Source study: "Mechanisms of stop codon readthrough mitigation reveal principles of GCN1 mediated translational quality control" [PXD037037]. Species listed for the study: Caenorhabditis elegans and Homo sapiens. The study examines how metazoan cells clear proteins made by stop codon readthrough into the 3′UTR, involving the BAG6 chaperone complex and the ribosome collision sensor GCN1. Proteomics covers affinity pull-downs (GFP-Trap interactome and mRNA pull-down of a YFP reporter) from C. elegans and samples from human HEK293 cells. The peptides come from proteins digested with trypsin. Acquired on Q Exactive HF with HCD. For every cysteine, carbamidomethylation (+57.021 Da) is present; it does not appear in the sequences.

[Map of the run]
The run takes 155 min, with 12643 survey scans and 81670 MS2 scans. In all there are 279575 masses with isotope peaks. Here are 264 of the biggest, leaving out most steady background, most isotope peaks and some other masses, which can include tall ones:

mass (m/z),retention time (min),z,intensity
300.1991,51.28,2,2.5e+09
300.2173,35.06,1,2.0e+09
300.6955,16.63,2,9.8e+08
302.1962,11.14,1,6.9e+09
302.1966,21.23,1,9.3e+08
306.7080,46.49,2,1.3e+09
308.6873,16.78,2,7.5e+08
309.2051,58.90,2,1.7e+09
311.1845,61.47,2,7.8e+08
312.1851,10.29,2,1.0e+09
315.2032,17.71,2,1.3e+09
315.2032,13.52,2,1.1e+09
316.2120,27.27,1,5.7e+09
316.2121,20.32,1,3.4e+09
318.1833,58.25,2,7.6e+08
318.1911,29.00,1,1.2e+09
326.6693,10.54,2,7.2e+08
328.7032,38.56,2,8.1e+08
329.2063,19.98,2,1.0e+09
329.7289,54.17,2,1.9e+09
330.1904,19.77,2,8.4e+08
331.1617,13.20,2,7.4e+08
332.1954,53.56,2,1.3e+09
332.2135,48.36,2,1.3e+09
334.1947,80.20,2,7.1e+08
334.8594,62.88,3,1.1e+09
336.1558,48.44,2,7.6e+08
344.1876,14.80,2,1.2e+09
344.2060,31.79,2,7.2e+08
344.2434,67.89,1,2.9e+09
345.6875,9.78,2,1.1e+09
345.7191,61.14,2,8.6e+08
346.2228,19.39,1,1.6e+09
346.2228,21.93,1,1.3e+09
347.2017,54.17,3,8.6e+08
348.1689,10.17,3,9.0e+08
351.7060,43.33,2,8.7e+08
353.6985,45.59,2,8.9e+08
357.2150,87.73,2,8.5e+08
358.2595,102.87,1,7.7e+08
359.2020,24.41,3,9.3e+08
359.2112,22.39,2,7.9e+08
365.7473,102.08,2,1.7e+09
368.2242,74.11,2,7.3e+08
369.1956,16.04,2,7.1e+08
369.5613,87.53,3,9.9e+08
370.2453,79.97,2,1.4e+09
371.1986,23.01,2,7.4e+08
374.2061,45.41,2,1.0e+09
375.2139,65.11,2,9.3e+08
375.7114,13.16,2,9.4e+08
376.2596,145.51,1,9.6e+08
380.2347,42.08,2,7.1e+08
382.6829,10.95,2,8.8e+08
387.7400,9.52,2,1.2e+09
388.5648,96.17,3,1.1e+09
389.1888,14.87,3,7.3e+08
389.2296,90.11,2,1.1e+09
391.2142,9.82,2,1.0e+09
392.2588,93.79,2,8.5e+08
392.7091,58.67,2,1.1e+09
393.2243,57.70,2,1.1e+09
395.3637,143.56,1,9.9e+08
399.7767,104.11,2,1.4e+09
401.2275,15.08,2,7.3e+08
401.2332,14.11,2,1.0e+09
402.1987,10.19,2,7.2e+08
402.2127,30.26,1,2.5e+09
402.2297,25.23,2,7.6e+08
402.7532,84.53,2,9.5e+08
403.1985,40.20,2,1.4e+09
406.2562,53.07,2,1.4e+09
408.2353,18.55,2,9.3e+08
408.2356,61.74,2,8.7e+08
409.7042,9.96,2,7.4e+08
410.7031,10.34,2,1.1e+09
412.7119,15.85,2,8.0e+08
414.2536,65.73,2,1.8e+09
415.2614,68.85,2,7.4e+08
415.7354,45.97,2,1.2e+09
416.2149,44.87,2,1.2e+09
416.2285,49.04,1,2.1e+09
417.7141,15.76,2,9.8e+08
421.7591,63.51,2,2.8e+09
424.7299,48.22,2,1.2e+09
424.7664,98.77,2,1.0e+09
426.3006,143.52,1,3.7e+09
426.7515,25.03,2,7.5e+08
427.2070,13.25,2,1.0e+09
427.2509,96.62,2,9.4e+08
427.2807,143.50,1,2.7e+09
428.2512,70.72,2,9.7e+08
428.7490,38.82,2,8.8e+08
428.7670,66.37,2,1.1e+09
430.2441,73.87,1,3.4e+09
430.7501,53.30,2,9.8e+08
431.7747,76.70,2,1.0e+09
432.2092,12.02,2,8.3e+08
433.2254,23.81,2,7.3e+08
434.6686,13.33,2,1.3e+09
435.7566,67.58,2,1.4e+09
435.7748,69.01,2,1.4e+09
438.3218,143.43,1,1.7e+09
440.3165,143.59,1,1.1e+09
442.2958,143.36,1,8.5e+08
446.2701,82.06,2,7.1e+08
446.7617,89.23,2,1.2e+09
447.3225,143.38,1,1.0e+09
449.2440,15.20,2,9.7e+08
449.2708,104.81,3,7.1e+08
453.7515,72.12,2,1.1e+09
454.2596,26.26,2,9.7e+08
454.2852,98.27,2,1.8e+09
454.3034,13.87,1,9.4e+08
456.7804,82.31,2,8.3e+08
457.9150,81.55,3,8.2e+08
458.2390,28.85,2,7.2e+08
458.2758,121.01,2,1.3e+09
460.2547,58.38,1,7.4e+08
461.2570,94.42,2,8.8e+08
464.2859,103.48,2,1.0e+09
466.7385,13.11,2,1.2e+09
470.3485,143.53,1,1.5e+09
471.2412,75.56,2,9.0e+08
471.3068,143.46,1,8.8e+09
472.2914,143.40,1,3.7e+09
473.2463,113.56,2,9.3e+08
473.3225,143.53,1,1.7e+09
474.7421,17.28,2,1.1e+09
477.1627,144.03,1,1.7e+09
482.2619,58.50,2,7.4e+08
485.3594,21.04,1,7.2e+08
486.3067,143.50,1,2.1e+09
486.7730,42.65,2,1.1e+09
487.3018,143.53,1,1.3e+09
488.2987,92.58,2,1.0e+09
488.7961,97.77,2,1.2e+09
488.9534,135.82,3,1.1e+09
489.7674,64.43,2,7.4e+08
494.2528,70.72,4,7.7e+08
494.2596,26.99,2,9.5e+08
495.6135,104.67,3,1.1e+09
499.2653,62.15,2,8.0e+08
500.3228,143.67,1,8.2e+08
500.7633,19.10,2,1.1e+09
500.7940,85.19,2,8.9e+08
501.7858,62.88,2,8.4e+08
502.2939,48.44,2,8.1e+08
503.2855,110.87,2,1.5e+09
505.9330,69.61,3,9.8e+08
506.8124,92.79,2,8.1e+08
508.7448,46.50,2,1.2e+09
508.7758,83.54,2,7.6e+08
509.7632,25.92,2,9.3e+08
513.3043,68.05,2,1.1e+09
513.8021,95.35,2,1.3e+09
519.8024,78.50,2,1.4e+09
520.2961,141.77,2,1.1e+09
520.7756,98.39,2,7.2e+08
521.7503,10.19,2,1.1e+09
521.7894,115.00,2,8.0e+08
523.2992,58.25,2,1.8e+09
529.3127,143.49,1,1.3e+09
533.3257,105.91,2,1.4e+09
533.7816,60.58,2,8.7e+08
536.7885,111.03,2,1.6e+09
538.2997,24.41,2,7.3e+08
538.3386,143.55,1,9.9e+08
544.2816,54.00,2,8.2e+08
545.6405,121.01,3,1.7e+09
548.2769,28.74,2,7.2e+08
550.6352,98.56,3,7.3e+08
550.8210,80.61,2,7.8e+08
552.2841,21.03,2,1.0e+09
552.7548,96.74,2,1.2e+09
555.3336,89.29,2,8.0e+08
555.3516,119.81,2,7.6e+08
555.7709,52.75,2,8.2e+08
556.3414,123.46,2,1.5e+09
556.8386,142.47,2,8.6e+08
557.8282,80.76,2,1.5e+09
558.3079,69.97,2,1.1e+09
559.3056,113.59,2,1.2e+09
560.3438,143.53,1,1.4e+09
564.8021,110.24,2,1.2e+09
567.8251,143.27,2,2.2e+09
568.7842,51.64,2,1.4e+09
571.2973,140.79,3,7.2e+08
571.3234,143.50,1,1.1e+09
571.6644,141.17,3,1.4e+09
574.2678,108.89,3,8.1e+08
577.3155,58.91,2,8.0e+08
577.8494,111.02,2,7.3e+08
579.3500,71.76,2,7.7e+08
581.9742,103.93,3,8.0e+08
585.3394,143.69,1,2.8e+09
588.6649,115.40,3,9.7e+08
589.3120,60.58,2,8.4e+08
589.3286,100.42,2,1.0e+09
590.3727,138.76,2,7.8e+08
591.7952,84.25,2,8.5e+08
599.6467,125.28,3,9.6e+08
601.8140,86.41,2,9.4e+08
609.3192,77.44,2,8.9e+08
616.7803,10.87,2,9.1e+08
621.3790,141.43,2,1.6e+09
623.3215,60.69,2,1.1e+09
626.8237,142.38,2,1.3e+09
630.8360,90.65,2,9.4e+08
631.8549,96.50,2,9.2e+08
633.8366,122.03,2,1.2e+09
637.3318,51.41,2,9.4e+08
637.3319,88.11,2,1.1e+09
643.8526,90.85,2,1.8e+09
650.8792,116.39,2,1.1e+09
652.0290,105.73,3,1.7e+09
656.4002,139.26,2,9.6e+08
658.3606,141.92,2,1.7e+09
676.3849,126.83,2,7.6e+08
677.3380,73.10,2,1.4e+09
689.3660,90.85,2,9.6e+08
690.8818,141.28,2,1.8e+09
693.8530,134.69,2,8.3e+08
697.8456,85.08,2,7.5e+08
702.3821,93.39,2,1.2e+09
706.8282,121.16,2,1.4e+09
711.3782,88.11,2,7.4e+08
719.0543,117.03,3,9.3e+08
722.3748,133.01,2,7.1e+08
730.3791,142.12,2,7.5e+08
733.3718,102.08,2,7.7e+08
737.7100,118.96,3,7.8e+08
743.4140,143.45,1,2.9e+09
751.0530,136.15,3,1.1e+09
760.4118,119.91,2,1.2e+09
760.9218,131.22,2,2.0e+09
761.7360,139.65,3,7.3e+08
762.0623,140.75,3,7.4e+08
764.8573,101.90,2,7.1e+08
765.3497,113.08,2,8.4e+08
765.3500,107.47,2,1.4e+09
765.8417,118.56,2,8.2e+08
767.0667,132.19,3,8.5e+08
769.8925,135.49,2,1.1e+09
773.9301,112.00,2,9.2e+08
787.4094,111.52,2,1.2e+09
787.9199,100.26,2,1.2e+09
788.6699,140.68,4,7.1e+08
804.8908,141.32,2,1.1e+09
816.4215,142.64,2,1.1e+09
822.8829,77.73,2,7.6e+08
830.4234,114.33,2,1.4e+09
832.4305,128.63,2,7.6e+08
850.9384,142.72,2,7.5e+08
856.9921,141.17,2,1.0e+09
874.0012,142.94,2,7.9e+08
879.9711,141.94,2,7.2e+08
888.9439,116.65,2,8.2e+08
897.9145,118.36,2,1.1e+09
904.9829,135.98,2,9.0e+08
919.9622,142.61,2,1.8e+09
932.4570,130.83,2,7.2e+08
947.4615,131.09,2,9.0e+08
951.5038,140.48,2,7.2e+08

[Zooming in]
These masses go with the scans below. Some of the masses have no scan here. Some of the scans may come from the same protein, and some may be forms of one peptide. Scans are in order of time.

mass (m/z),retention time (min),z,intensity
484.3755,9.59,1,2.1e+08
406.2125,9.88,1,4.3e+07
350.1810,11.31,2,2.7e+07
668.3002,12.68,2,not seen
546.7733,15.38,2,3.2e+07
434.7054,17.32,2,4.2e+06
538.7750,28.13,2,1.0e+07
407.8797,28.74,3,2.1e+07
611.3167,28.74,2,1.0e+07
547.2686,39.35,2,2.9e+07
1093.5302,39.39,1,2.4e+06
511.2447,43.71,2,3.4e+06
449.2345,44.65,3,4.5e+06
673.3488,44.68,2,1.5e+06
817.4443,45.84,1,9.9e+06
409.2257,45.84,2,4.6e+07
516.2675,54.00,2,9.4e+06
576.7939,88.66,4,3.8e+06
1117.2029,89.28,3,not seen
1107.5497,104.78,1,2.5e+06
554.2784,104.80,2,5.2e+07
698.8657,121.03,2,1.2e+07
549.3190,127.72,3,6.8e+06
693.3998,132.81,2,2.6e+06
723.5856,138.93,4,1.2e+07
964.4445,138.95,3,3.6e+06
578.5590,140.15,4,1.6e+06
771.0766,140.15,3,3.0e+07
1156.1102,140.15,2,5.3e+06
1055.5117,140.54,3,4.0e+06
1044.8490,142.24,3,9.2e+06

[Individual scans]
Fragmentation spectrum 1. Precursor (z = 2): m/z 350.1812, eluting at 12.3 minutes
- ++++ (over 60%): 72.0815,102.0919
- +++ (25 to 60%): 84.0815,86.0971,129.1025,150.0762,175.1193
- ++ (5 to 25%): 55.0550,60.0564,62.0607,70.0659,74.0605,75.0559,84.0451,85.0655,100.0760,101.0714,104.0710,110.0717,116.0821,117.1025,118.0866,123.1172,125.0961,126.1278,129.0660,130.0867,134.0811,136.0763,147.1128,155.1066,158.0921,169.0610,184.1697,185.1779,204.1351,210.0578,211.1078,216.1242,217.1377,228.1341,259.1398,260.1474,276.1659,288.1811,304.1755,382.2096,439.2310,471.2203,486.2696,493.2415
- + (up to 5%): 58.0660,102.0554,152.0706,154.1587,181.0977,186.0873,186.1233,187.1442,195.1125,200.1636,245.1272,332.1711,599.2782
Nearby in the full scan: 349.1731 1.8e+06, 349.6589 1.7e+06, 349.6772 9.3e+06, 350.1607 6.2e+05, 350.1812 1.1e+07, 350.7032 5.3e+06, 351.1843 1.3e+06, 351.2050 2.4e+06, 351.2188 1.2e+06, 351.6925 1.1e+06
Peptide: none found

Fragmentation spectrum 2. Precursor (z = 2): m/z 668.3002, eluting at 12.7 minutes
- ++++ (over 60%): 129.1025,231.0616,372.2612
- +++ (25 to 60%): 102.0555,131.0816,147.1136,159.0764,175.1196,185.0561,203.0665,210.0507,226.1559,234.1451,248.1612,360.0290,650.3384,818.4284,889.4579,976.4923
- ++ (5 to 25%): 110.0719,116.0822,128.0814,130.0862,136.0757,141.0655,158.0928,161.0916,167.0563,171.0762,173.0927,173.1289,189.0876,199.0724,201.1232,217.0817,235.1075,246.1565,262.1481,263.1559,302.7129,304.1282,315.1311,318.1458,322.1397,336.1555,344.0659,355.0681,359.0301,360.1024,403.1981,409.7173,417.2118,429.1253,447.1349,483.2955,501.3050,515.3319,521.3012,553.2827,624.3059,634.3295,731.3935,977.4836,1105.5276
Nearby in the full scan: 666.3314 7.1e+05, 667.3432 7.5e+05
Peptide: DDESASTEEPKK, 99%
Source protein: Hypoxia up-regulated protein 1 (CELE_T14G8.3, Q22515)
Marked peaks: {"147.1136": "y1", "372.2612": "y3", "501.3050": "y4", "731.3935": "y6", "818.4284": "y7", "409.7173": "y7^2+", "889.4579": "y8", "976.4923": "y9", "1105.5276": "y10", "553.2827": "y10^2+", "231.0616": "b2", "360.1024": "b3", "447.1349": "b4", "129.1025": "y1-18", "130.0862": "y1-17", "483.2955": "y4-18", "429.1253": "b4-18", "203.0665": "a2", "102.0555": "imm E"}

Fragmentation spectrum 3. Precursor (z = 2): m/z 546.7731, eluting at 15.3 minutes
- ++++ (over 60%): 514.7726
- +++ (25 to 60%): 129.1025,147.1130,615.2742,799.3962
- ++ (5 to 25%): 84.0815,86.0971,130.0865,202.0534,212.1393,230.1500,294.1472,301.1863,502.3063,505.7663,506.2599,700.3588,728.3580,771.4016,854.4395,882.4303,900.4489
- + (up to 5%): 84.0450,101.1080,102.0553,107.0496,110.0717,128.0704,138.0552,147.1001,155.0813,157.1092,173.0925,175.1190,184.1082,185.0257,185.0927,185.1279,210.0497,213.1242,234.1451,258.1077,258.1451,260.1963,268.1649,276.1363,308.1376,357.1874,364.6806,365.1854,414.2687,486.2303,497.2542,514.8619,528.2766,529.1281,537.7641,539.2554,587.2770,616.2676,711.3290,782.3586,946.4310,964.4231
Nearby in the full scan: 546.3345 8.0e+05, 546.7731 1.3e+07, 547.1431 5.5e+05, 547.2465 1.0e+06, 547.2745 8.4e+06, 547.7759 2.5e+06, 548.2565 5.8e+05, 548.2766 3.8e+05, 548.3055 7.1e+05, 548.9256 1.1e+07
Peptide: RAEEELAM[Oxidation]K, 99%
Source protein: ATPase family AAA domain-containing protein 3 (atad-3, Q20748)
Marked peaks: {"147.1130": "y1", "294.1472": "y2", "365.1854": "y3", "357.1874": "b3", "486.2303": "b4", "615.2742": "b5", "308.1376": "b5^2+", "728.3580": "b6", "364.6806": "b6^2+", "799.3962": "b7", "946.4310": "b8", "129.1025": "y1-18", "130.0865": "y1-17", "230.1500": "y2-64", "276.1363": "y2-18", "301.1863": "y3-64", "414.2687": "y4-64", "711.3290": "b6-17", "882.4303": "b8-64", "587.2770": "a5", "700.3588": "a6", "771.4016": "a7", "514.7726": "precursor-64^2+", "537.7641": "precursor-18^2+", "84.0450": "imm E-18", "84.0815": "imm K-17", "86.0971": "imm L/I", "101.1080": "imm K", "102.0553": "imm E"}

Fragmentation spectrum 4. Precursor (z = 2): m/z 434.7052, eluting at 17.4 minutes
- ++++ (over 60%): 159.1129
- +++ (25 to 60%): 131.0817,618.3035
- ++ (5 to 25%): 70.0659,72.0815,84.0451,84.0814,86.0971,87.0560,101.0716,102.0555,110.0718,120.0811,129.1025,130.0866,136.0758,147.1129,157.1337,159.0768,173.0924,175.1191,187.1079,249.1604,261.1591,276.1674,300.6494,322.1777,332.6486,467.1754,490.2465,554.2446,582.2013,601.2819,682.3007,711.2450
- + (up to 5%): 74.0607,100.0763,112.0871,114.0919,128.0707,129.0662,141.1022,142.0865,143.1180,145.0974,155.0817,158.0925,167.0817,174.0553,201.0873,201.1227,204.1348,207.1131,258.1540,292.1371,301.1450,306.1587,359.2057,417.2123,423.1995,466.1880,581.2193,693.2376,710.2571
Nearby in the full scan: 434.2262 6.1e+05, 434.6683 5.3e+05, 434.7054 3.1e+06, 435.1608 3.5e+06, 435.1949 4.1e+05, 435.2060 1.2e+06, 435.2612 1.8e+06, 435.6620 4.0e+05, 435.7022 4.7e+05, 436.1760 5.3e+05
Peptide: SVQMM[Oxidation]TR, 85%; alternatively SVQM[Oxidation]MTR, 10%
These differ only in where the modification sits.
Source protein: ATPase family AAA domain-containing protein 3 (atad-3, Q20748)
Marked peaks for the leading candidate: {"175.1191": "y1", "276.1674": "y2", "423.1995": "y3", "554.2446": "y4", "682.3007": "y5", "187.1079": "b2", "158.0925": "y1-17", "258.1540": "y2-18", "359.2057": "y3-64", "490.2465": "y4-64", "618.3035": "y5-64", "332.6486": "y5-18^2+", "159.1129": "a2", "72.0815": "imm V", "74.0607": "imm T", "84.0451": "imm Q-17", "101.0716": "imm Q", "112.0871": "imm R-17"}

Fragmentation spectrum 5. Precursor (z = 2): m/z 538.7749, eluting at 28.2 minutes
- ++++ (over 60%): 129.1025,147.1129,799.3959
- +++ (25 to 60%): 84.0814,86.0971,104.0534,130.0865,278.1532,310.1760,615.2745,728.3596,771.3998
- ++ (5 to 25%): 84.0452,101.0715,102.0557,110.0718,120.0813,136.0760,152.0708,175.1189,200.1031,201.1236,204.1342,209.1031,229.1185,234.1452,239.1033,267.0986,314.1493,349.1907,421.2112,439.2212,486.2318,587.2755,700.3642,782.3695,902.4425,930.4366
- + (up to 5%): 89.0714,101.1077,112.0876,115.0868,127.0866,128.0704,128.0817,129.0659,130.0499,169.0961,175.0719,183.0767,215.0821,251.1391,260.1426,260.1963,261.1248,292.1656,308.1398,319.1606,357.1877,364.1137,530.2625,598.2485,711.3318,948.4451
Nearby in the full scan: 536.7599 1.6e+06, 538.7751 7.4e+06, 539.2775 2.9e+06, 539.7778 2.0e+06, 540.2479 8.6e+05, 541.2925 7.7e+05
Against scan 3, the neutral mass is about 16.00 Da lighter. Shared peaks include scan 3's b3, b4, b5, b5^2+, b6, b7 and y1. Shifted by that mass: that scan's b8 to 930.4366, y2 to 278.1532, y3 to 349.1907.
Peptide: RAEEELAMK, 99%
Source protein: ATPase family AAA domain-containing protein 3 (atad-3, Q20748)
Marked peaks: {"147.1129": "y1", "278.1532": "y2", "349.1907": "y3", "357.1877": "b3", "486.2318": "b4", "615.2745": "b5", "308.1398": "b5^2+", "728.3596": "b6", "799.3959": "b7", "930.4366": "b8", "129.1025": "y1-18", "130.0865": "y1-17", "260.1426": "y2-18", "261.1248": "y2-17", "598.2485": "b5-17", "711.3318": "b6-17", "782.3695": "b7-17", "587.2755": "a5", "700.3642": "a6", "771.3998": "a7", "902.4425": "a8", "530.2625": "precursor-17^2+", "84.0452": "imm E-18", "84.0814": "imm K-17", "86.0971": "imm L/I", "101.1077": "imm K", "102.0557": "imm E", "104.0534": "imm M", "112.0876": "imm R-17"}

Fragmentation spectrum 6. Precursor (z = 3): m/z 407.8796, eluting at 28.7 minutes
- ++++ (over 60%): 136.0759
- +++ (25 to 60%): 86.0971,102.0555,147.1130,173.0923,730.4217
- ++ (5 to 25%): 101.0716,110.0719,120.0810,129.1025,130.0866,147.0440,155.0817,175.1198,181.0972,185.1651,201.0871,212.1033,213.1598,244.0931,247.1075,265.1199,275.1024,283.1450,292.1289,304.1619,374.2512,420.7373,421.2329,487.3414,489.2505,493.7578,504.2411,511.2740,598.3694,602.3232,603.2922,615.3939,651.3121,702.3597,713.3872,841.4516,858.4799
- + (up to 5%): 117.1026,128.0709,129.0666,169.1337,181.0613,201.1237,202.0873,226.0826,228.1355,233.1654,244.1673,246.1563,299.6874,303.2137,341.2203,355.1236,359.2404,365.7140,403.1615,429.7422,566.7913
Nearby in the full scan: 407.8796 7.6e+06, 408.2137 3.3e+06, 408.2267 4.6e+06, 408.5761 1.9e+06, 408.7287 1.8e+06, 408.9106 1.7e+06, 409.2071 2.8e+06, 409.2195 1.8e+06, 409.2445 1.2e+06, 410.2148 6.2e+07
Peptide: AEYQDQLARK, 99%
Source protein: ATPase family AAA domain-containing protein 3 (atad-3, Q20748)
Marked peaks: {"147.1130": "y1", "303.2137": "y2", "374.2512": "y3", "615.3939": "y5", "730.4217": "y6", "365.7140": "y6^2+", "858.4799": "y7", "429.7422": "y7^2+", "511.2740": "y8^2+", "201.0871": "b2", "129.1025": "y1-18", "130.0866": "y1-17", "598.3694": "y5-17", "299.6874": "y5-17^2+", "713.3872": "y6-17", "841.4516": "y7-17", "420.7373": "y7-18^2+", "421.2329": "y7-17^2+", "566.7913": "y9-18^2+", "173.0923": "a2", "244.0931": "internal-QD", "292.1289": "internal-YQ", "86.0971": "imm L/I", "101.0716": "imm Q", "102.0555": "imm E", "136.0759": "imm Y"}

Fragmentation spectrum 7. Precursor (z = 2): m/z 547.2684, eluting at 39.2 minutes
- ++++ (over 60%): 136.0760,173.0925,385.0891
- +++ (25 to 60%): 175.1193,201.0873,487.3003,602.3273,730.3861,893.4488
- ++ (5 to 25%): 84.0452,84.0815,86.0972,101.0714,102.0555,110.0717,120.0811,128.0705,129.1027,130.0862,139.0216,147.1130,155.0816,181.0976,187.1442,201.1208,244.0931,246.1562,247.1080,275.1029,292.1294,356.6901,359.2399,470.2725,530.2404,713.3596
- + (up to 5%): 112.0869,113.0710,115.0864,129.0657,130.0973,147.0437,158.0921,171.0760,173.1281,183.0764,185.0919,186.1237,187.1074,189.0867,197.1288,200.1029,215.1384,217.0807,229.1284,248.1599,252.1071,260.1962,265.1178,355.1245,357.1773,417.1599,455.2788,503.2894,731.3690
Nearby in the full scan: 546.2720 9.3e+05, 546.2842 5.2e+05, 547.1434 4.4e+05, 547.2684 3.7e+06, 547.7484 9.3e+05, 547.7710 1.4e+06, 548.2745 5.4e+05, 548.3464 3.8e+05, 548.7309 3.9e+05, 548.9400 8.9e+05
Compared with scan 6, the neutral mass is about 128.09 Da lighter. Recurring here: scan 6's b2. Moved by the same mass: scan 6's y2 to 175.1193 (y1 here), y3 to 246.1562 (y2 here), y5 to 487.3003 (y4 here), y6 to 602.3273 (y5 here), y7 to 730.3861 (y6 here).
Peptide: AEYQDQLAR, 99%
Source protein: ATPase family AAA domain-containing protein 3 (atad-3, Q20748)
Marked peaks: {"175.1193": "y1", "246.1562": "y2", "359.2399": "y3", "487.3003": "y4", "602.3273": "y5", "730.3861": "y6", "893.4488": "y7", "201.0873": "b2", "158.0921": "y1-17", "229.1284": "y2-17", "470.2725": "y4-17", "713.3596": "y6-17", "356.6901": "y6-18^2+", "183.0764": "b2-18", "173.0925": "a2", "244.0931": "internal-QD", "292.1294": "internal-YQ", "357.1773": "internal-DQL", "84.0452": "imm E-18", "86.0972": "imm L/I", "101.0714": "imm Q", "102.0555": "imm E", "112.0869": "imm R-17", "136.0760": "imm Y"}

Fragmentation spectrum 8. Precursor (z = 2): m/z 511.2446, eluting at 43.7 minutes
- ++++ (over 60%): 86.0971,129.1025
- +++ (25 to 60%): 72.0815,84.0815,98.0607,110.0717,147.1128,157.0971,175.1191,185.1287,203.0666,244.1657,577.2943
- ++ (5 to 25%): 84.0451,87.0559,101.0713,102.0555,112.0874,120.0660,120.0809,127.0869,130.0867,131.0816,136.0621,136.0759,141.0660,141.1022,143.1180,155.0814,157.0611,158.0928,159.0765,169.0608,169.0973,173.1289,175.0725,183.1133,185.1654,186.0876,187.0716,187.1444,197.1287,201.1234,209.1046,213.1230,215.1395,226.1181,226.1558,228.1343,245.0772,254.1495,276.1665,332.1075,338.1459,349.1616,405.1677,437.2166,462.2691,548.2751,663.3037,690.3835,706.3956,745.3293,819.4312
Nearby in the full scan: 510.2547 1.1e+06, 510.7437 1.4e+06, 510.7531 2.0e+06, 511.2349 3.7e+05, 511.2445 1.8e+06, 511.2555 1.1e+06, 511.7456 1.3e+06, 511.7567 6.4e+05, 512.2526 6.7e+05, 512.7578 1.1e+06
Peptide: SDELDSVTR, 99%
Source protein: MRH domain-containing protein (CELE_F48E8.4, Q09396)
Marked peaks: {"175.1191": "y1", "276.1665": "y2", "462.2691": "y4", "577.2943": "y5", "690.3835": "y6", "819.4312": "y7", "203.0666": "b2", "332.1075": "b3", "158.0928": "y1-17", "175.0725": "a2", "72.0815": "imm V", "84.0451": "imm E-18", "86.0971": "imm L/I", "102.0555": "imm E", "112.0874": "imm R-17"}

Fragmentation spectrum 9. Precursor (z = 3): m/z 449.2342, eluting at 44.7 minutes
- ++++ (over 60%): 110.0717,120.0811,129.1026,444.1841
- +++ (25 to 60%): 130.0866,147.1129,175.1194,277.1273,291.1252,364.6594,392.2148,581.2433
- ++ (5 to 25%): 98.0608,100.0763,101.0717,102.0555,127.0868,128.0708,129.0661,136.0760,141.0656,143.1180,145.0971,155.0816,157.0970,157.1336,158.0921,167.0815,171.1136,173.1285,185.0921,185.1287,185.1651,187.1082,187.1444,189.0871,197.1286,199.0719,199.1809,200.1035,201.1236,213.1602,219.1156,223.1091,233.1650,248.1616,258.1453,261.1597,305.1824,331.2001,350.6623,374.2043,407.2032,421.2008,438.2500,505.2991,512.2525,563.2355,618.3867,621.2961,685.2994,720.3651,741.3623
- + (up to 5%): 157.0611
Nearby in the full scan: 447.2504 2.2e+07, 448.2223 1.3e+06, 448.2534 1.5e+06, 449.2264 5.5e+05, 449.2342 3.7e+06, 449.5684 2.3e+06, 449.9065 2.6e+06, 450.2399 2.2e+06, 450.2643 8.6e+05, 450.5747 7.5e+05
Peptide: RDGDHFLISGTK, 99%
Source protein: Short/branched chain specific acyl-CoA dehydrogenase, mitochondrial (acdh-1, H2KZG6)
Marked peaks: {"147.1129": "y1", "248.1616": "y2", "305.1824": "y3", "392.2148": "y4", "505.2991": "y5", "618.3867": "y6", "444.1841": "b4", "581.2433": "b5", "291.1252": "b5^2+", "364.6594": "b6^2+", "421.2008": "b7^2+", "129.1026": "y1-18", "130.0866": "y1-17", "374.2043": "y4-18", "563.2355": "b5-18", "512.2525": "b9-18^2+", "173.1285": "internal-IS-28", "201.1236": "internal-IS", "233.1650": "internal-FL-28", "258.1453": "internal-ISG", "261.1597": "internal-FL", "110.0717": "imm H", "120.0811": "imm F"}

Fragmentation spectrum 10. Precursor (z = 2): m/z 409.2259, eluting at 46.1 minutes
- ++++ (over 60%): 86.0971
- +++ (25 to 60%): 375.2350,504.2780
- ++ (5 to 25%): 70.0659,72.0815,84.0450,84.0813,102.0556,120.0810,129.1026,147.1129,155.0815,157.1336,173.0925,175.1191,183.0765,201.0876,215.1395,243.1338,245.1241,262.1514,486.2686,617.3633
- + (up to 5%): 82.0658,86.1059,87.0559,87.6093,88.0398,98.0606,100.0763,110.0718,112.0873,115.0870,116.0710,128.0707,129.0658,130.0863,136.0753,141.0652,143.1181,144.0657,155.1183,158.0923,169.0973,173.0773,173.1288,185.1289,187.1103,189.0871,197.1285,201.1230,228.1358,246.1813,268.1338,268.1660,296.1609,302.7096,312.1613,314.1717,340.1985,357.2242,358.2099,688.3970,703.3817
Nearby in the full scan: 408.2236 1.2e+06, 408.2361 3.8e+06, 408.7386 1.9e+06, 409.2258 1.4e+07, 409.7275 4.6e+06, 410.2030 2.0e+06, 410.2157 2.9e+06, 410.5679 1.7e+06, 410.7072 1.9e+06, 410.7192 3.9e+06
Peptide: EALELSR, 99%
Source protein: ATPase family AAA domain-containing protein 3 (atad-3, Q20748)
Marked peaks: {"175.1191": "y1", "262.1514": "y2", "375.2350": "y3", "504.2780": "y4", "617.3633": "y5", "688.3970": "y6", "201.0876": "b2", "314.1717": "b3", "158.0923": "y1-17", "245.1241": "y2-17", "357.2242": "y3-18", "358.2099": "y3-17", "486.2686": "y4-18", "183.0765": "b2-18", "296.1609": "b3-18", "102.0556": "a1", "173.0925": "a2", "157.1336": "internal-AL-28", "173.1288": "internal-LS-28", "185.1289": "internal-AL", "201.1230": "internal-LS", "215.1395": "internal-LE-28", "243.1338": "internal-LE", "84.0450": "imm E-18", "86.0971": "imm L/I", "112.0873": "imm R-17"}

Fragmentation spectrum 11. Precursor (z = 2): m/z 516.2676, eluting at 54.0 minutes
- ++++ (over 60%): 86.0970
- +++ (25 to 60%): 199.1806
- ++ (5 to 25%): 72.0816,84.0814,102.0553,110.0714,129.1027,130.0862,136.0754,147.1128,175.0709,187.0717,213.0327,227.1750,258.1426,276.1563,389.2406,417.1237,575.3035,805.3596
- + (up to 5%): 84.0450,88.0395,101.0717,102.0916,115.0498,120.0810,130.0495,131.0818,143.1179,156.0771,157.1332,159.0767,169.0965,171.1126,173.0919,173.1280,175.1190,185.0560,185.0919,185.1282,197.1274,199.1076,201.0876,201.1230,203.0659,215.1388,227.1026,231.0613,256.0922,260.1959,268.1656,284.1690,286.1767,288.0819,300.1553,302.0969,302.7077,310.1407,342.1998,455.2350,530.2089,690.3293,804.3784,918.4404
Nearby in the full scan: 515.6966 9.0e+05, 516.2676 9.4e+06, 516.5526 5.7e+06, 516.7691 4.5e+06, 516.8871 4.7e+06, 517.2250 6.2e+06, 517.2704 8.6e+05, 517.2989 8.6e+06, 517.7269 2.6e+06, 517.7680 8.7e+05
Peptide: LIDDGEIEK, 99%
Source protein: J domain-containing protein (dnj-23, Q22751)
Marked peaks: {"147.1128": "y1", "276.1563": "y2", "389.2406": "y3", "575.3035": "y5", "690.3293": "y6", "805.3596": "y7", "918.4404": "y8", "227.1750": "b2", "342.1998": "b3", "129.1027": "y1-18", "130.0862": "y1-17", "258.1426": "y2-18", "199.1806": "a2", "159.0767": "internal-GE-28", "187.0717": "internal-GE", "203.0659": "internal-DD-28", "231.0613": "internal-DD", "288.0819": "internal-DDG", "300.1553": "internal-GEI", "302.0969": "internal-DGE", "417.1237": "internal-DDGE", "84.0450": "imm E-18", "84.0814": "imm K-17", "86.0970": "imm L/I", "88.0395": "imm D", "102.0553": "imm E"}

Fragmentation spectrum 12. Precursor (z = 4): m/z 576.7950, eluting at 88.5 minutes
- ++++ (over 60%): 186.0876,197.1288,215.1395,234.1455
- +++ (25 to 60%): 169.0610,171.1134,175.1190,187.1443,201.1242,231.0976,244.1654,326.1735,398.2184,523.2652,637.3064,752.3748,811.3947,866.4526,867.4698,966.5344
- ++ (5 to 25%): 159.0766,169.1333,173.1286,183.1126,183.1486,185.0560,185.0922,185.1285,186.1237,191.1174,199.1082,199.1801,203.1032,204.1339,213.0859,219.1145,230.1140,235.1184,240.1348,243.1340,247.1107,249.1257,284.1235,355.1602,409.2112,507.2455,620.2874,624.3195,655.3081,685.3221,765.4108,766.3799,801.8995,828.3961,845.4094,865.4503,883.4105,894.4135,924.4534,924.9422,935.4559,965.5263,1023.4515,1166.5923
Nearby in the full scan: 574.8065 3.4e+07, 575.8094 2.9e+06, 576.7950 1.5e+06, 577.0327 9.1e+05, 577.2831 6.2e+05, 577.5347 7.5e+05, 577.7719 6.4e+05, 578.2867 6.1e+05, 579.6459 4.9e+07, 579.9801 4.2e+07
Peptide: ITEIGTSGGNAHIELPHEVDSK, 90%
Source protein: Transmembrane protein 131 homolog (tmem-131, Q18264)
Marked peaks: {"234.1455": "y2", "811.3947": "y7", "801.8995": "y15^2+", "845.4094": "y16^2+", "924.4534": "y18^2+", "215.1395": "b2", "197.1288": "b2-18", "326.1735": "b3-18", "187.1443": "a2"}

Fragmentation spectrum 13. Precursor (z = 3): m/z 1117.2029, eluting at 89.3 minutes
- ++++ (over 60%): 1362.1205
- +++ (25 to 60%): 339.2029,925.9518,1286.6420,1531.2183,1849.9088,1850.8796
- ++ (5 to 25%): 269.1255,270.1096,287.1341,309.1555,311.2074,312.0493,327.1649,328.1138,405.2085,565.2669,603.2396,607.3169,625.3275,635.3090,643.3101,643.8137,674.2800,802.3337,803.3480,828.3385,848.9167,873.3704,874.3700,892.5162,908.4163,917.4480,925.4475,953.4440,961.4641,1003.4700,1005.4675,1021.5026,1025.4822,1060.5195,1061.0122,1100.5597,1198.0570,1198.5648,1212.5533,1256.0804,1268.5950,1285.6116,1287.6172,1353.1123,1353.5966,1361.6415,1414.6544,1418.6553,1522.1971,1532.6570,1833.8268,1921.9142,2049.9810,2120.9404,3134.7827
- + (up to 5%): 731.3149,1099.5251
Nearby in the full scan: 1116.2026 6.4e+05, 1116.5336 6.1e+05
Peptide: NATPQIPDDFQAGAAPGGPQQ[Deamidated]PGQGQRQEGNSK isolated at M+2, 75%; alternatively NATPQIPDDFQAGAAPGGPQ[Deamidated]QPGQGQRQEGNSK isolated at M+2, 10%
Source protein: ATPase family AAA domain-containing protein 3 (atad-3, Q20748)
Marked peaks for the leading candidate: {"405.2085": "y4", "1285.6116": "y12", "643.3101": "y12^2+", "1414.6544": "y13", "848.9167": "y16^2+", "1850.8796": "y18", "925.9518": "y18^2+", "1921.9142": "y19", "961.4641": "y19^2+", "2049.9810": "y21", "1025.4822": "y21^2+", "1061.0122": "y22^2+", "1198.5648": "y24^2+", "1256.0804": "y25^2+", "1362.1205": "y27^2+", "1418.6553": "y28^2+", "1531.2183": "y30^2+", "287.1341": "b3", "625.3275": "b6", "1099.5251": "b10", "1268.5950": "y12-17", "1833.8268": "y18-17", "1353.1123": "y27-18^2+", "1353.5966": "y27-17^2+", "1522.1971": "y30-18^2+", "269.1255": "b3-18", "270.1096": "b3-17", "607.3169": "b6-18", "309.1555": "internal-PGGP", "327.1649": "internal-TPQ", "328.1138": "internal-PDD", "339.2029": "internal-PQI", "603.2396": "internal-PDDFQ", "674.2800": "internal-PDDFQA", "643.8137": "y12^2+ isotope"}

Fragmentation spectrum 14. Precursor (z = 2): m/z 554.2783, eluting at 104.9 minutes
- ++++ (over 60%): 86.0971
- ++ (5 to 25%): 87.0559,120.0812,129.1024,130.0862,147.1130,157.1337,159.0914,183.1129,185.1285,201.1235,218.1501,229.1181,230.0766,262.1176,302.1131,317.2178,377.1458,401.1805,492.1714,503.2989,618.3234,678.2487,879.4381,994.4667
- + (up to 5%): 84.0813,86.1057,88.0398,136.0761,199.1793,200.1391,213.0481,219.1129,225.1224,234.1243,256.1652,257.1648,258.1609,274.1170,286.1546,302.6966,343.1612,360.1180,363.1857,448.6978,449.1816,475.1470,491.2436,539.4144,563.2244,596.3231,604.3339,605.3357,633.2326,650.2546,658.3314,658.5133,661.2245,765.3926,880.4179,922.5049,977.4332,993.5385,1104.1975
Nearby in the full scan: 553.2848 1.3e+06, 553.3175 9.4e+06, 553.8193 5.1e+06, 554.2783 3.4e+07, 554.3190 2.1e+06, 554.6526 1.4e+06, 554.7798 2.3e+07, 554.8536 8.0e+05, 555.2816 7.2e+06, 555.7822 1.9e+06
Peptide: LDNFDWVAK, 99%
Source protein: ATPase family AAA domain-containing protein 3 (atad-3, Q20748)
Marked peaks: {"147.1130": "y1", "218.1501": "y2", "317.2178": "y3", "503.2989": "y4", "618.3234": "y5", "765.3926": "y6", "879.4381": "y7", "994.4667": "y8", "229.1181": "b2", "343.1612": "b3", "129.1024": "y1-18", "130.0862": "y1-17", "200.1391": "y2-18", "977.4332": "y8-17", "201.1235": "a2", "230.0766": "internal-DN", "234.1243": "internal-NF-28", "258.1609": "internal-WV-28", "262.1176": "internal-NF", "274.1170": "internal-DW-28", "286.1546": "internal-WV", "302.1131": "internal-DW", "377.1458": "internal-DNF", "401.1805": "internal-DWV", "449.1816": "internal-FDW", "492.1714": "internal-DNFD", "563.2244": "internal-NFDW", "84.0813": "imm K-17", "86.0971": "imm L/I", "87.0559": "imm N", "88.0398": "imm D", "120.0812": "imm F", "159.0914": "imm W"}
Likely co-fragmented peptide: LAAFVLGATDK, 2+, precursor 553.32. Ions: b2 185.1285, b3 256.1652, y3 363.1857, y5 491.2436, y6 604.3339

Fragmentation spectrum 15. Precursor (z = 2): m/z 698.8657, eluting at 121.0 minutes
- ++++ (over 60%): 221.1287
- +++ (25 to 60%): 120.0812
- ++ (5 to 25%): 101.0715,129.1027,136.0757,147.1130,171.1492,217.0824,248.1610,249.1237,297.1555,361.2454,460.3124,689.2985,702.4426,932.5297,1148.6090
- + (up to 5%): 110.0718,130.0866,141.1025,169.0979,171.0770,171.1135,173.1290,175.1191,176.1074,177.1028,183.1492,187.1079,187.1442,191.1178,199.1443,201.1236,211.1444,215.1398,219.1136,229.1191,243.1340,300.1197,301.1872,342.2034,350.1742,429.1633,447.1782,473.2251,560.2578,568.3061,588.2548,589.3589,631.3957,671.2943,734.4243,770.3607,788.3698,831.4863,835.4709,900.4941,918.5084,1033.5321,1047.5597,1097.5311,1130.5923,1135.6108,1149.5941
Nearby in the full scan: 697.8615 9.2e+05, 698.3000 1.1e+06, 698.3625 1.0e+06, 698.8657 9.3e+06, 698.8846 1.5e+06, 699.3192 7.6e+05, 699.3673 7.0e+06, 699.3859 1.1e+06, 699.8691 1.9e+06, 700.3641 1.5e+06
Peptide: TFTDTELEVLTK, 99%
Source protein: Hypoxia up-regulated protein 1 (CELE_T14G8.3, Q22515)
Marked peaks: {"147.1130": "y1", "248.1610": "y2", "361.2454": "y3", "460.3124": "y4", "589.3589": "y5", "702.4426": "y6", "831.4863": "y7", "932.5297": "y8", "1047.5597": "y9", "1148.6090": "y10", "249.1237": "b2", "350.1742": "b3", "129.1027": "y1-18", "130.0866": "y1-17", "1130.5923": "y10-18", "221.1287": "a2", "187.1442": "internal-LT-28", "201.1236": "internal-EV-28", "215.1398": "internal-LT", "217.0824": "internal-TD", "229.1191": "internal-EV", "243.1340": "internal-EL", "342.2034": "internal-LEV", "473.2251": "internal-TELE", "120.0812": "imm F"}

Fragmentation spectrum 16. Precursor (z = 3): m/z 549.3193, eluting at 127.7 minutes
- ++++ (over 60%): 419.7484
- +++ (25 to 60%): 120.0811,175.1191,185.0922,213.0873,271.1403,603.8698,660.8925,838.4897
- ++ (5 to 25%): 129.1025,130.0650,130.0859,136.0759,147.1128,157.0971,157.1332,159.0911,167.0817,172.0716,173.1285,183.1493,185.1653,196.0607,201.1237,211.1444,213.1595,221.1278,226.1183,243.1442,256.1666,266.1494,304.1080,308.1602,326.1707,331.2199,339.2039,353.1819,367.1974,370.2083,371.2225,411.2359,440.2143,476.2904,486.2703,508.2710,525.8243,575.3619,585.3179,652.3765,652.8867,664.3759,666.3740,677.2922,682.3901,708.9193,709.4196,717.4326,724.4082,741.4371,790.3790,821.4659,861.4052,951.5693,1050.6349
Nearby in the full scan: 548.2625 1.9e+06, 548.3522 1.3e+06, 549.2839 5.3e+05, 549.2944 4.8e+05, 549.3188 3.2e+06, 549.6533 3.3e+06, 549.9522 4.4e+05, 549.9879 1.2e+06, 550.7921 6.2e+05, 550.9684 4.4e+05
Peptide: DPLNGVVLPPALERR, 99%
Source protein: ATPase family AAA domain-containing protein 3 (atad-3, Q20748)
Marked peaks: {"175.1191": "y1", "331.2199": "y2", "741.4371": "y6", "371.2225": "y6^2+", "838.4897": "y7", "419.7484": "y7^2+", "951.5693": "y8", "476.2904": "y8^2+", "1050.6349": "y9", "525.8243": "y9^2+", "575.3619": "y10^2+", "603.8698": "y11^2+", "660.8925": "y12^2+", "717.4326": "y13^2+", "213.0873": "b2", "326.1707": "b3", "440.2143": "b4", "724.4082": "y6-17", "821.4659": "y7-17", "411.2359": "y7-17^2+", "652.3765": "y12-17^2+", "708.9193": "y13-17^2+", "308.1602": "b3-18", "185.0922": "a2", "129.1025": "internal-GV-28", "157.0971": "internal-GV", "172.0716": "internal-NG", "183.1493": "internal-PL-28", "185.1653": "internal-VL-28", "211.1444": "internal-PL", "213.1595": "internal-VL", "256.1666": "internal-GVV", "266.1494": "internal-PPA", "271.1403": "internal-NGV", "370.2083": "internal-NGVV", "664.3759": "internal-PPALER", "709.4196": "y13-17^2+ isotope"}

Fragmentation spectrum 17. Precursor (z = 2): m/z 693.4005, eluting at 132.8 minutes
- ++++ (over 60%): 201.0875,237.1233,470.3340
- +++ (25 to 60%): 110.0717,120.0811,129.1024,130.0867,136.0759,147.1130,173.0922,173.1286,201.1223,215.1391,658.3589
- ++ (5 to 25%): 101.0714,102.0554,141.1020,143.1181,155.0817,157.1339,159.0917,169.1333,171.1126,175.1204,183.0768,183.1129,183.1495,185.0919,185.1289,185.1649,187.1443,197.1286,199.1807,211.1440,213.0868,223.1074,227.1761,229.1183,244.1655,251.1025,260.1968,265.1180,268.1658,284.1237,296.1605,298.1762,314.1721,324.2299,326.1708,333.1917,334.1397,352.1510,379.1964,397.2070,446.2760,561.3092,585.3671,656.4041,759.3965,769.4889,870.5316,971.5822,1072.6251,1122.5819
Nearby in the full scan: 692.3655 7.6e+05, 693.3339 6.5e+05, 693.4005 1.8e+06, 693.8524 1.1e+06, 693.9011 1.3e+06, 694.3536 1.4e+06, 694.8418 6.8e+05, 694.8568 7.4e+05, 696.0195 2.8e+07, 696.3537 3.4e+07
Peptide: EALTTTLADPLLK, 99%
Source protein: NAD-capped RNA hydrolase ndx-9 (ndx-9, Q19427)
Marked peaks: {"147.1130": "y1", "260.1968": "y2", "470.3340": "y4", "585.3671": "y5", "656.4041": "y6", "769.4889": "y7", "870.5316": "y8", "971.5822": "y9", "1072.6251": "y10", "201.0875": "b2", "314.1721": "b3", "129.1024": "y1-18", "130.0867": "y1-17", "183.0768": "b2-18", "296.1605": "b3-18", "397.2070": "b4-18", "102.0554": "a1", "173.0922": "a2", "284.1237": "internal-ADP", "324.2299": "internal-PLL", "326.1708": "internal-DPL"}

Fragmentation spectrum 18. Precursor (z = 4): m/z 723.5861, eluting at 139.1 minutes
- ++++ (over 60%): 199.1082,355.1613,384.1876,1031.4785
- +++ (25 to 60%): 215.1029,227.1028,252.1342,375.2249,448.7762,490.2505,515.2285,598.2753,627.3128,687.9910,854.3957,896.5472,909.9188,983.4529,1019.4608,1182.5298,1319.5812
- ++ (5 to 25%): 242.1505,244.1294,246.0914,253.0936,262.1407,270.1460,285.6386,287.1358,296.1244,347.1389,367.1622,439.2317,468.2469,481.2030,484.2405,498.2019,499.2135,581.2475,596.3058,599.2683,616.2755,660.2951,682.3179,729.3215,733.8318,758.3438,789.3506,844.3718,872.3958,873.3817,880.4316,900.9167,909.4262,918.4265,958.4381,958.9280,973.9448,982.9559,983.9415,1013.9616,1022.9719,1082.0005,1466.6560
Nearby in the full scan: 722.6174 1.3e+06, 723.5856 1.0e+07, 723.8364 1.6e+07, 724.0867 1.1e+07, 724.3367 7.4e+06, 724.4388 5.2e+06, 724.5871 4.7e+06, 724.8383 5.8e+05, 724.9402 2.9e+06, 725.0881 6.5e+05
Peptide: VDPTANMTPEQLQFHYFNMHDLDK, 99%
Source protein: EF-hand domain-containing protein (CELE_F55A11.1, Q20796)
Marked peaks: {"262.1407": "y2", "375.2249": "y3", "490.2505": "y4", "627.3128": "y5", "758.3438": "y6", "872.3958": "y7", "1019.4608": "y8", "1182.5298": "y9", "1319.5812": "y10", "660.2951": "y10^2+", "1466.6560": "y11", "733.8318": "y11^2+", "854.3957": "y13^2+", "918.4265": "y14^2+", "982.9559": "y15^2+", "1031.4785": "y16^2+", "687.9910": "y16^3+", "1082.0005": "y17^2+", "215.1029": "b2", "484.2405": "b5", "598.2753": "b6", "729.3215": "b7", "244.1294": "y2-18", "789.3506": "y12-17^2+", "909.9188": "y14-17^2+", "973.9448": "y15-18^2+", "1022.9719": "y16-17^2+", "581.2475": "b6-17", "909.4262": "b9-18", "199.1082": "internal-PT", "227.1028": "internal-PE", "242.1505": "internal-QL", "246.0914": "internal-NM", "252.1342": "internal-PTA-18", "253.0936": "internal-HD", "270.1460": "internal-PTA", "287.1358": "internal-TAN", "347.1389": "internal-NMT", "355.1613": "internal-PEQ", "384.1876": "internal-PTAN", "468.2469": "internal-PEQL", "481.2030": "internal-HDLD", "515.2285": "internal-PTANM", "596.3058": "internal-PEQLQ", "616.2755": "internal-PTANMT", "983.4529": "y15^2+ isotope"}

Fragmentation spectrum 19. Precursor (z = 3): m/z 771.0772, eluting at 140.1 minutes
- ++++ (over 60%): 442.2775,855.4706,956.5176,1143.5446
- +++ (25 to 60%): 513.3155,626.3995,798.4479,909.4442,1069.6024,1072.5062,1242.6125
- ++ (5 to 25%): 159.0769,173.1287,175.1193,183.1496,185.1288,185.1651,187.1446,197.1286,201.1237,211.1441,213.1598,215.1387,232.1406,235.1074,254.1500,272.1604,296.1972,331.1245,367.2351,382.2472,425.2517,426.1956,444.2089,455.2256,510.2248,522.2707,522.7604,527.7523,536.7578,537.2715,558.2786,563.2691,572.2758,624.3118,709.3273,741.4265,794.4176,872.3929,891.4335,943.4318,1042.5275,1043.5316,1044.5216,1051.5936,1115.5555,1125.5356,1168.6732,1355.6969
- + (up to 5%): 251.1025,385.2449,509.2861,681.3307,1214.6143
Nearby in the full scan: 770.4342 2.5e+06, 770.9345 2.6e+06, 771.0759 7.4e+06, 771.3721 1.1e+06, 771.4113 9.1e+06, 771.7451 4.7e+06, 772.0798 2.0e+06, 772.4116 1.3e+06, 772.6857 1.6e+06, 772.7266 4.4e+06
Peptide: SLAQHSGLDYAVLTGGDIAPLGR, 99%
Source protein: ATPase family AAA domain-containing protein 3 (atad-3, Q20748)
Marked peaks: {"175.1193": "y1", "232.1406": "y2", "442.2775": "y4", "513.3155": "y5", "626.3995": "y6", "741.4265": "y7", "798.4479": "y8", "855.4706": "y9", "956.5176": "y10", "1069.6024": "y11", "1168.6732": "y12", "201.1237": "b2", "272.1604": "b3", "624.3118": "b6", "681.3307": "b7", "794.4176": "b8", "909.4442": "b9", "455.2256": "b9^2+", "1072.5062": "b10", "536.7578": "b10^2+", "1143.5446": "b11", "572.2758": "b11^2+", "1242.6125": "b12", "1355.6969": "b13", "425.2517": "y4-17", "1051.5936": "y11-18", "254.1500": "b3-18", "891.4335": "b9-18", "527.7523": "b10-18^2+", "1125.5356": "b11-18", "563.2691": "b11-18^2+", "173.1287": "a2", "1115.5555": "a11", "1214.6143": "a12", "159.0769": "internal-TG", "183.1496": "internal-PL-28", "185.1288": "internal-LA", "185.1651": "internal-VL-28", "187.1446": "internal-LT-28", "197.1286": "internal-LT-18", "211.1441": "internal-PL", "213.1598": "internal-VL", "215.1387": "internal-LT", "235.1074": "internal-YA", "331.1245": "internal-TGGD", "385.2449": "internal-AVLT"}

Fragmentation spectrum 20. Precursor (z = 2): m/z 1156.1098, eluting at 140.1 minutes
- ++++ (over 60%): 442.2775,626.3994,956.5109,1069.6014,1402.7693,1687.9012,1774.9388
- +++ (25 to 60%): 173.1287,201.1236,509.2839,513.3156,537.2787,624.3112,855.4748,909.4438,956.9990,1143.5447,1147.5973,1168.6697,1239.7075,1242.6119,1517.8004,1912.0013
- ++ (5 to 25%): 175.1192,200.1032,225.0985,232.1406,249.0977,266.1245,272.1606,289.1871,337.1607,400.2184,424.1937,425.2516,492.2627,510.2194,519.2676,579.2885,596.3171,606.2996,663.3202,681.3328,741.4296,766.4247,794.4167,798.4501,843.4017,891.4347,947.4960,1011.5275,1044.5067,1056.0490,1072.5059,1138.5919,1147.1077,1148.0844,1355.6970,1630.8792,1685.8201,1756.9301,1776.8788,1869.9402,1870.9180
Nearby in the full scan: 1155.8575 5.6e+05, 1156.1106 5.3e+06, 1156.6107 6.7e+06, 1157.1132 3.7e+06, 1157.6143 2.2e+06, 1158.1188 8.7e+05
The same neutral mass as scan 19, at another charge and at about the same time. Shared peaks include that scan's y5, y6, y7, y8, y9, y10, y11 and y12.
Peptide: SLAQHSGLDYAVLTGGDIAPLGR, 99%
Source protein: ATPase family AAA domain-containing protein 3 (atad-3, Q20748)
Marked peaks: {"175.1192": "y1", "232.1406": "y2", "442.2775": "y4", "513.3156": "y5", "626.3994": "y6", "741.4296": "y7", "798.4501": "y8", "855.4748": "y9", "956.5109": "y10", "1069.6014": "y11", "1168.6697": "y12", "1239.7075": "y13", "1402.7693": "y14", "1517.8004": "y15", "1630.8792": "y16", "1687.9012": "y17", "1774.9388": "y18", "1912.0013": "y19", "1056.0490": "y21^2+", "201.1236": "b2", "272.1606": "b3", "400.2184": "b4", "537.2787": "b5", "624.3112": "b6", "681.3328": "b7", "794.4167": "b8", "909.4438": "b9", "1072.5059": "b10", "1143.5447": "b11", "1242.6119": "b12", "1355.6970": "b13", "1685.8201": "b17", "1869.9402": "b19", "425.2516": "y4-17", "1756.9301": "y18-18", "947.4960": "y19-18^2+", "1011.5275": "y20-18^2+", "519.2676": "b5-18", "606.2996": "b6-18", "663.3202": "b7-18", "891.4347": "b9-18", "173.1287": "a2", "509.2839": "a5", "596.3171": "a6", "766.4247": "a8", "1044.5067": "a10", "1147.1077": "precursor-18^2+", "1147.5973": "precursor-17^2+", "200.1032": "internal-AQ", "225.0985": "internal-HS", "266.1245": "internal-QH", "337.1607": "internal-AQH", "424.1937": "internal-AQHS"}

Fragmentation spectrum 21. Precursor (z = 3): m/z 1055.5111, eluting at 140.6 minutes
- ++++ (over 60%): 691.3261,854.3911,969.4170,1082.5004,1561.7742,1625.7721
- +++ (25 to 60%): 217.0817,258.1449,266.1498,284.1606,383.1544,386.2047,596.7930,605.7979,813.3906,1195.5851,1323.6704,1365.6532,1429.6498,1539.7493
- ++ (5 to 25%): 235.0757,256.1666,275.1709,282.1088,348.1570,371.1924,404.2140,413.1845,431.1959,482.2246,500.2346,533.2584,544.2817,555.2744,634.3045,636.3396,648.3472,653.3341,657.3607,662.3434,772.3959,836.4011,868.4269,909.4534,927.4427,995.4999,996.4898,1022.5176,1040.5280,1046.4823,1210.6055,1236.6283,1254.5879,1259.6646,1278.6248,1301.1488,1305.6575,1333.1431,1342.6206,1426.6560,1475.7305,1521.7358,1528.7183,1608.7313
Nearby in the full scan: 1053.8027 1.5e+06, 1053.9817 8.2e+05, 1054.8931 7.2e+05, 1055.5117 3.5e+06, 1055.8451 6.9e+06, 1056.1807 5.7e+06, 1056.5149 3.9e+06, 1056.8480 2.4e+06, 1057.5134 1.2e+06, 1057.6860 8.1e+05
Peptide: TDPSVSAM[Oxidation]VGIHNTLPVSM[Oxidation]IIDYGTEEQK, 99%
Source protein: Short/branched chain specific acyl-CoA dehydrogenase, mitochondrial (acdh-1, H2KZG6)
Marked peaks: {"275.1709": "y2", "404.2140": "y3", "533.2584": "y4", "634.3045": "y5", "691.3261": "y6", "854.3911": "y7", "969.4170": "y8", "1082.5004": "y9", "1195.5851": "y10", "1342.6206": "y11", "1429.6498": "y12", "1528.7183": "y13", "1625.7721": "y14", "813.3906": "y14^2+", "1333.1431": "y24^2+", "217.0817": "b2", "500.2346": "b5", "1426.6560": "b14", "1539.7493": "b15", "258.1449": "y2-17", "386.2047": "y3-18", "1278.6248": "y11-64", "1365.6532": "y12-64", "1561.7742": "y14-64", "1301.1488": "y24-64^2+", "383.1544": "b4-18", "482.2246": "b5-18", "1521.7358": "b15-18", "235.0757": "internal-SM[Oxidation]", "266.1498": "internal-PSV-18", "284.1606": "internal-PSV", "348.1570": "internal-SM[Oxidation]I", "371.1924": "internal-PSVS", "431.1959": "internal-PVSM[Oxidation]", "544.2817": "internal-PVSM[Oxidation]I", "657.3607": "internal-PVSM[Oxidation]II"}

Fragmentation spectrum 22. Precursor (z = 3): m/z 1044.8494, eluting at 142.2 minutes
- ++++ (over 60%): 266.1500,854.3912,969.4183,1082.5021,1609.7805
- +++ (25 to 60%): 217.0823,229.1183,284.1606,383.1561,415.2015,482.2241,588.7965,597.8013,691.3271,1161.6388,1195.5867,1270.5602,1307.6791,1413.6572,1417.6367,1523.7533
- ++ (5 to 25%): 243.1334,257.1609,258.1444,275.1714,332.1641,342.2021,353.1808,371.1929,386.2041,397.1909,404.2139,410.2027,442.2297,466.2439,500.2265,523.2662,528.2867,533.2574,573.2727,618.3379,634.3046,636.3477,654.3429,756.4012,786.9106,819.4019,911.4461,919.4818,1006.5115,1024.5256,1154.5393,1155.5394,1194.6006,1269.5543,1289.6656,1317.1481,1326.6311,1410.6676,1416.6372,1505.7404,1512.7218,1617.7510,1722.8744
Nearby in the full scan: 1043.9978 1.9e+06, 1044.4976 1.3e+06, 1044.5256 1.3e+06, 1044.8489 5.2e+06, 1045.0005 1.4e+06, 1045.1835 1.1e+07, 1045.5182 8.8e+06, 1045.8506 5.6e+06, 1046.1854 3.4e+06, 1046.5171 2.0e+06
Relative to scan 21, the neutral mass is about 31.99 Da lighter. Recurring here: scan 21's y2, y3, y4, y5, y6, y7, y8 and y9. Shifted by that mass, divided by the ion's charge: scan 21's y24^2+ to 1317.1481.
Peptide: TDPSVSAMVGIHNTLPVSMIIDYGTEEQK, 99%
Source protein: Short/branched chain specific acyl-CoA dehydrogenase, mitochondrial (acdh-1, H2KZG6)
Marked peaks: {"275.1714": "y2", "404.2139": "y3", "533.2574": "y4", "634.3046": "y5", "691.3271": "y6", "854.3912": "y7", "969.4183": "y8", "1082.5021": "y9", "1326.6311": "y11", "1413.6572": "y12", "1512.7218": "y13", "1609.7805": "y14", "1722.8744": "y15", "1317.1481": "y24^2+", "217.0823": "b2", "1195.5867": "b12", "1410.6676": "b14", "1523.7533": "b15", "257.1609": "y2-18", "258.1444": "y2-17", "386.2041": "y3-18", "383.1561": "b4-18", "482.2241": "b5-18", "1505.7404": "b15-18", "266.1500": "internal-PSV-18", "284.1606": "internal-PSV", "332.1641": "internal-SMI", "371.1929": "internal-PSVS", "415.2015": "internal-PVSM", "442.2297": "internal-PSVSA", "466.2439": "internal-IHNT", "528.2867": "internal-PVSMI", "573.2727": "internal-PSVSAM"}
Likely co-fragmented peptide: VEIESLFDGEDFSETLTR, 2+, precursor 1044.00. Ions: b2 229.1183, b3 342.2021, y10 1154.5393, y11 1269.5543, y12 1416.6372

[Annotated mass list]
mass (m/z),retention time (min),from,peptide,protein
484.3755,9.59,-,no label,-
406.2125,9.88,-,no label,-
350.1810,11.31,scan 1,no label,-
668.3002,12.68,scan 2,DDESASTEEPKK,Hypoxia up-regulated protein 1 (Q22515)
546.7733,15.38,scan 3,RAEEELAM[Oxidation]K,atad-3
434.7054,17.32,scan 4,SVQMM[Oxidation]TR (site uncertain),atad-3
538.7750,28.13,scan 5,RAEEELAMK,atad-3
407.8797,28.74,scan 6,AEYQDQLARK,atad-3
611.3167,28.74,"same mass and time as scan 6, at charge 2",AEYQDQLARK,atad-3
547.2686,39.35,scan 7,AEYQDQLAR,atad-3
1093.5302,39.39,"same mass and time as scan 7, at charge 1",AEYQDQLAR,atad-3
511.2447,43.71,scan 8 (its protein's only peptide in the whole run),SDELDSVTR,MRH domain-containing protein (Q09396) (rests on one peptide)
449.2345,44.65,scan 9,RDGDHFLISGTK,acdh-1
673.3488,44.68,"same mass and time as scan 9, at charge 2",RDGDHFLISGTK,acdh-1
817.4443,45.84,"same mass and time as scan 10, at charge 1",EALELSR,atad-3
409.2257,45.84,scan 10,EALELSR,atad-3
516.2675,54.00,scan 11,LIDDGEIEK,dnj-23
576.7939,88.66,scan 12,ITEIGTSGGNAHIELPHEVDSK,tmem-131
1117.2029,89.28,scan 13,NATPQIPDDFQAGAAPGGPQQ[Deamidated]PGQGQRQEGNSK isolated at M+2 (uncertain),atad-3
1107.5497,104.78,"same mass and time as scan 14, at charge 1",LDNFDWVAK,atad-3
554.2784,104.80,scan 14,LDNFDWVAK,atad-3
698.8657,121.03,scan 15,TFTDTELEVLTK,Hypoxia up-regulated protein 1 (Q22515)
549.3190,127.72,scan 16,DPLNGVVLPPALERR,atad-3
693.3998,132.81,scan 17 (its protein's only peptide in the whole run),EALTTTLADPLLK,ndx-9 (rests on one peptide)
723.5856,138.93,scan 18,VDPTANMTPEQLQFHYFNMHDLDK,EF-hand domain-containing protein (Q20796)
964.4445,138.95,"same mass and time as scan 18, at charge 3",VDPTANMTPEQLQFHYFNMHDLDK,EF-hand domain-containing protein (Q20796)
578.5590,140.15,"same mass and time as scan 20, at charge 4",SLAQHSGLDYAVLTGGDIAPLGR,atad-3
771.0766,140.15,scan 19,SLAQHSGLDYAVLTGGDIAPLGR,atad-3
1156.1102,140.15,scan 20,SLAQHSGLDYAVLTGGDIAPLGR,atad-3
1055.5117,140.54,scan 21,TDPSVSAM[Oxidation]VGIHNTLPVSM[Oxidation]IIDYGTEEQK,acdh-1
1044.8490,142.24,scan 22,TDPSVSAMVGIHNTLPVSMIIDYGTEEQK,acdh-1

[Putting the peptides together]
- Scans 2 and 15: 2 peptides of Hypoxia up-regulated protein 1 (CELE_T14G8.3, Q22515). These scans cover residues 783-794 and 901-912 of its 921 residues.
- Scans 3, 4, 5, 6, 7, 10, 13, 14, 16, 19 and 20: 9 peptides of ATPase family AAA domain-containing protein 3 (atad-3, Q20748). These scans cover residues 10-42, 70-76, 127-145, 300-306, 310-324, 361-383 and 505-513 of its 595 residues.
- Scans 9, 21 and 22: 2 peptides of Short/branched chain specific acyl-CoA dehydrogenase, mitochondrial (acdh-1, H2KZG6). These scans cover residues 122-150 and 185-196 of its 427 residues.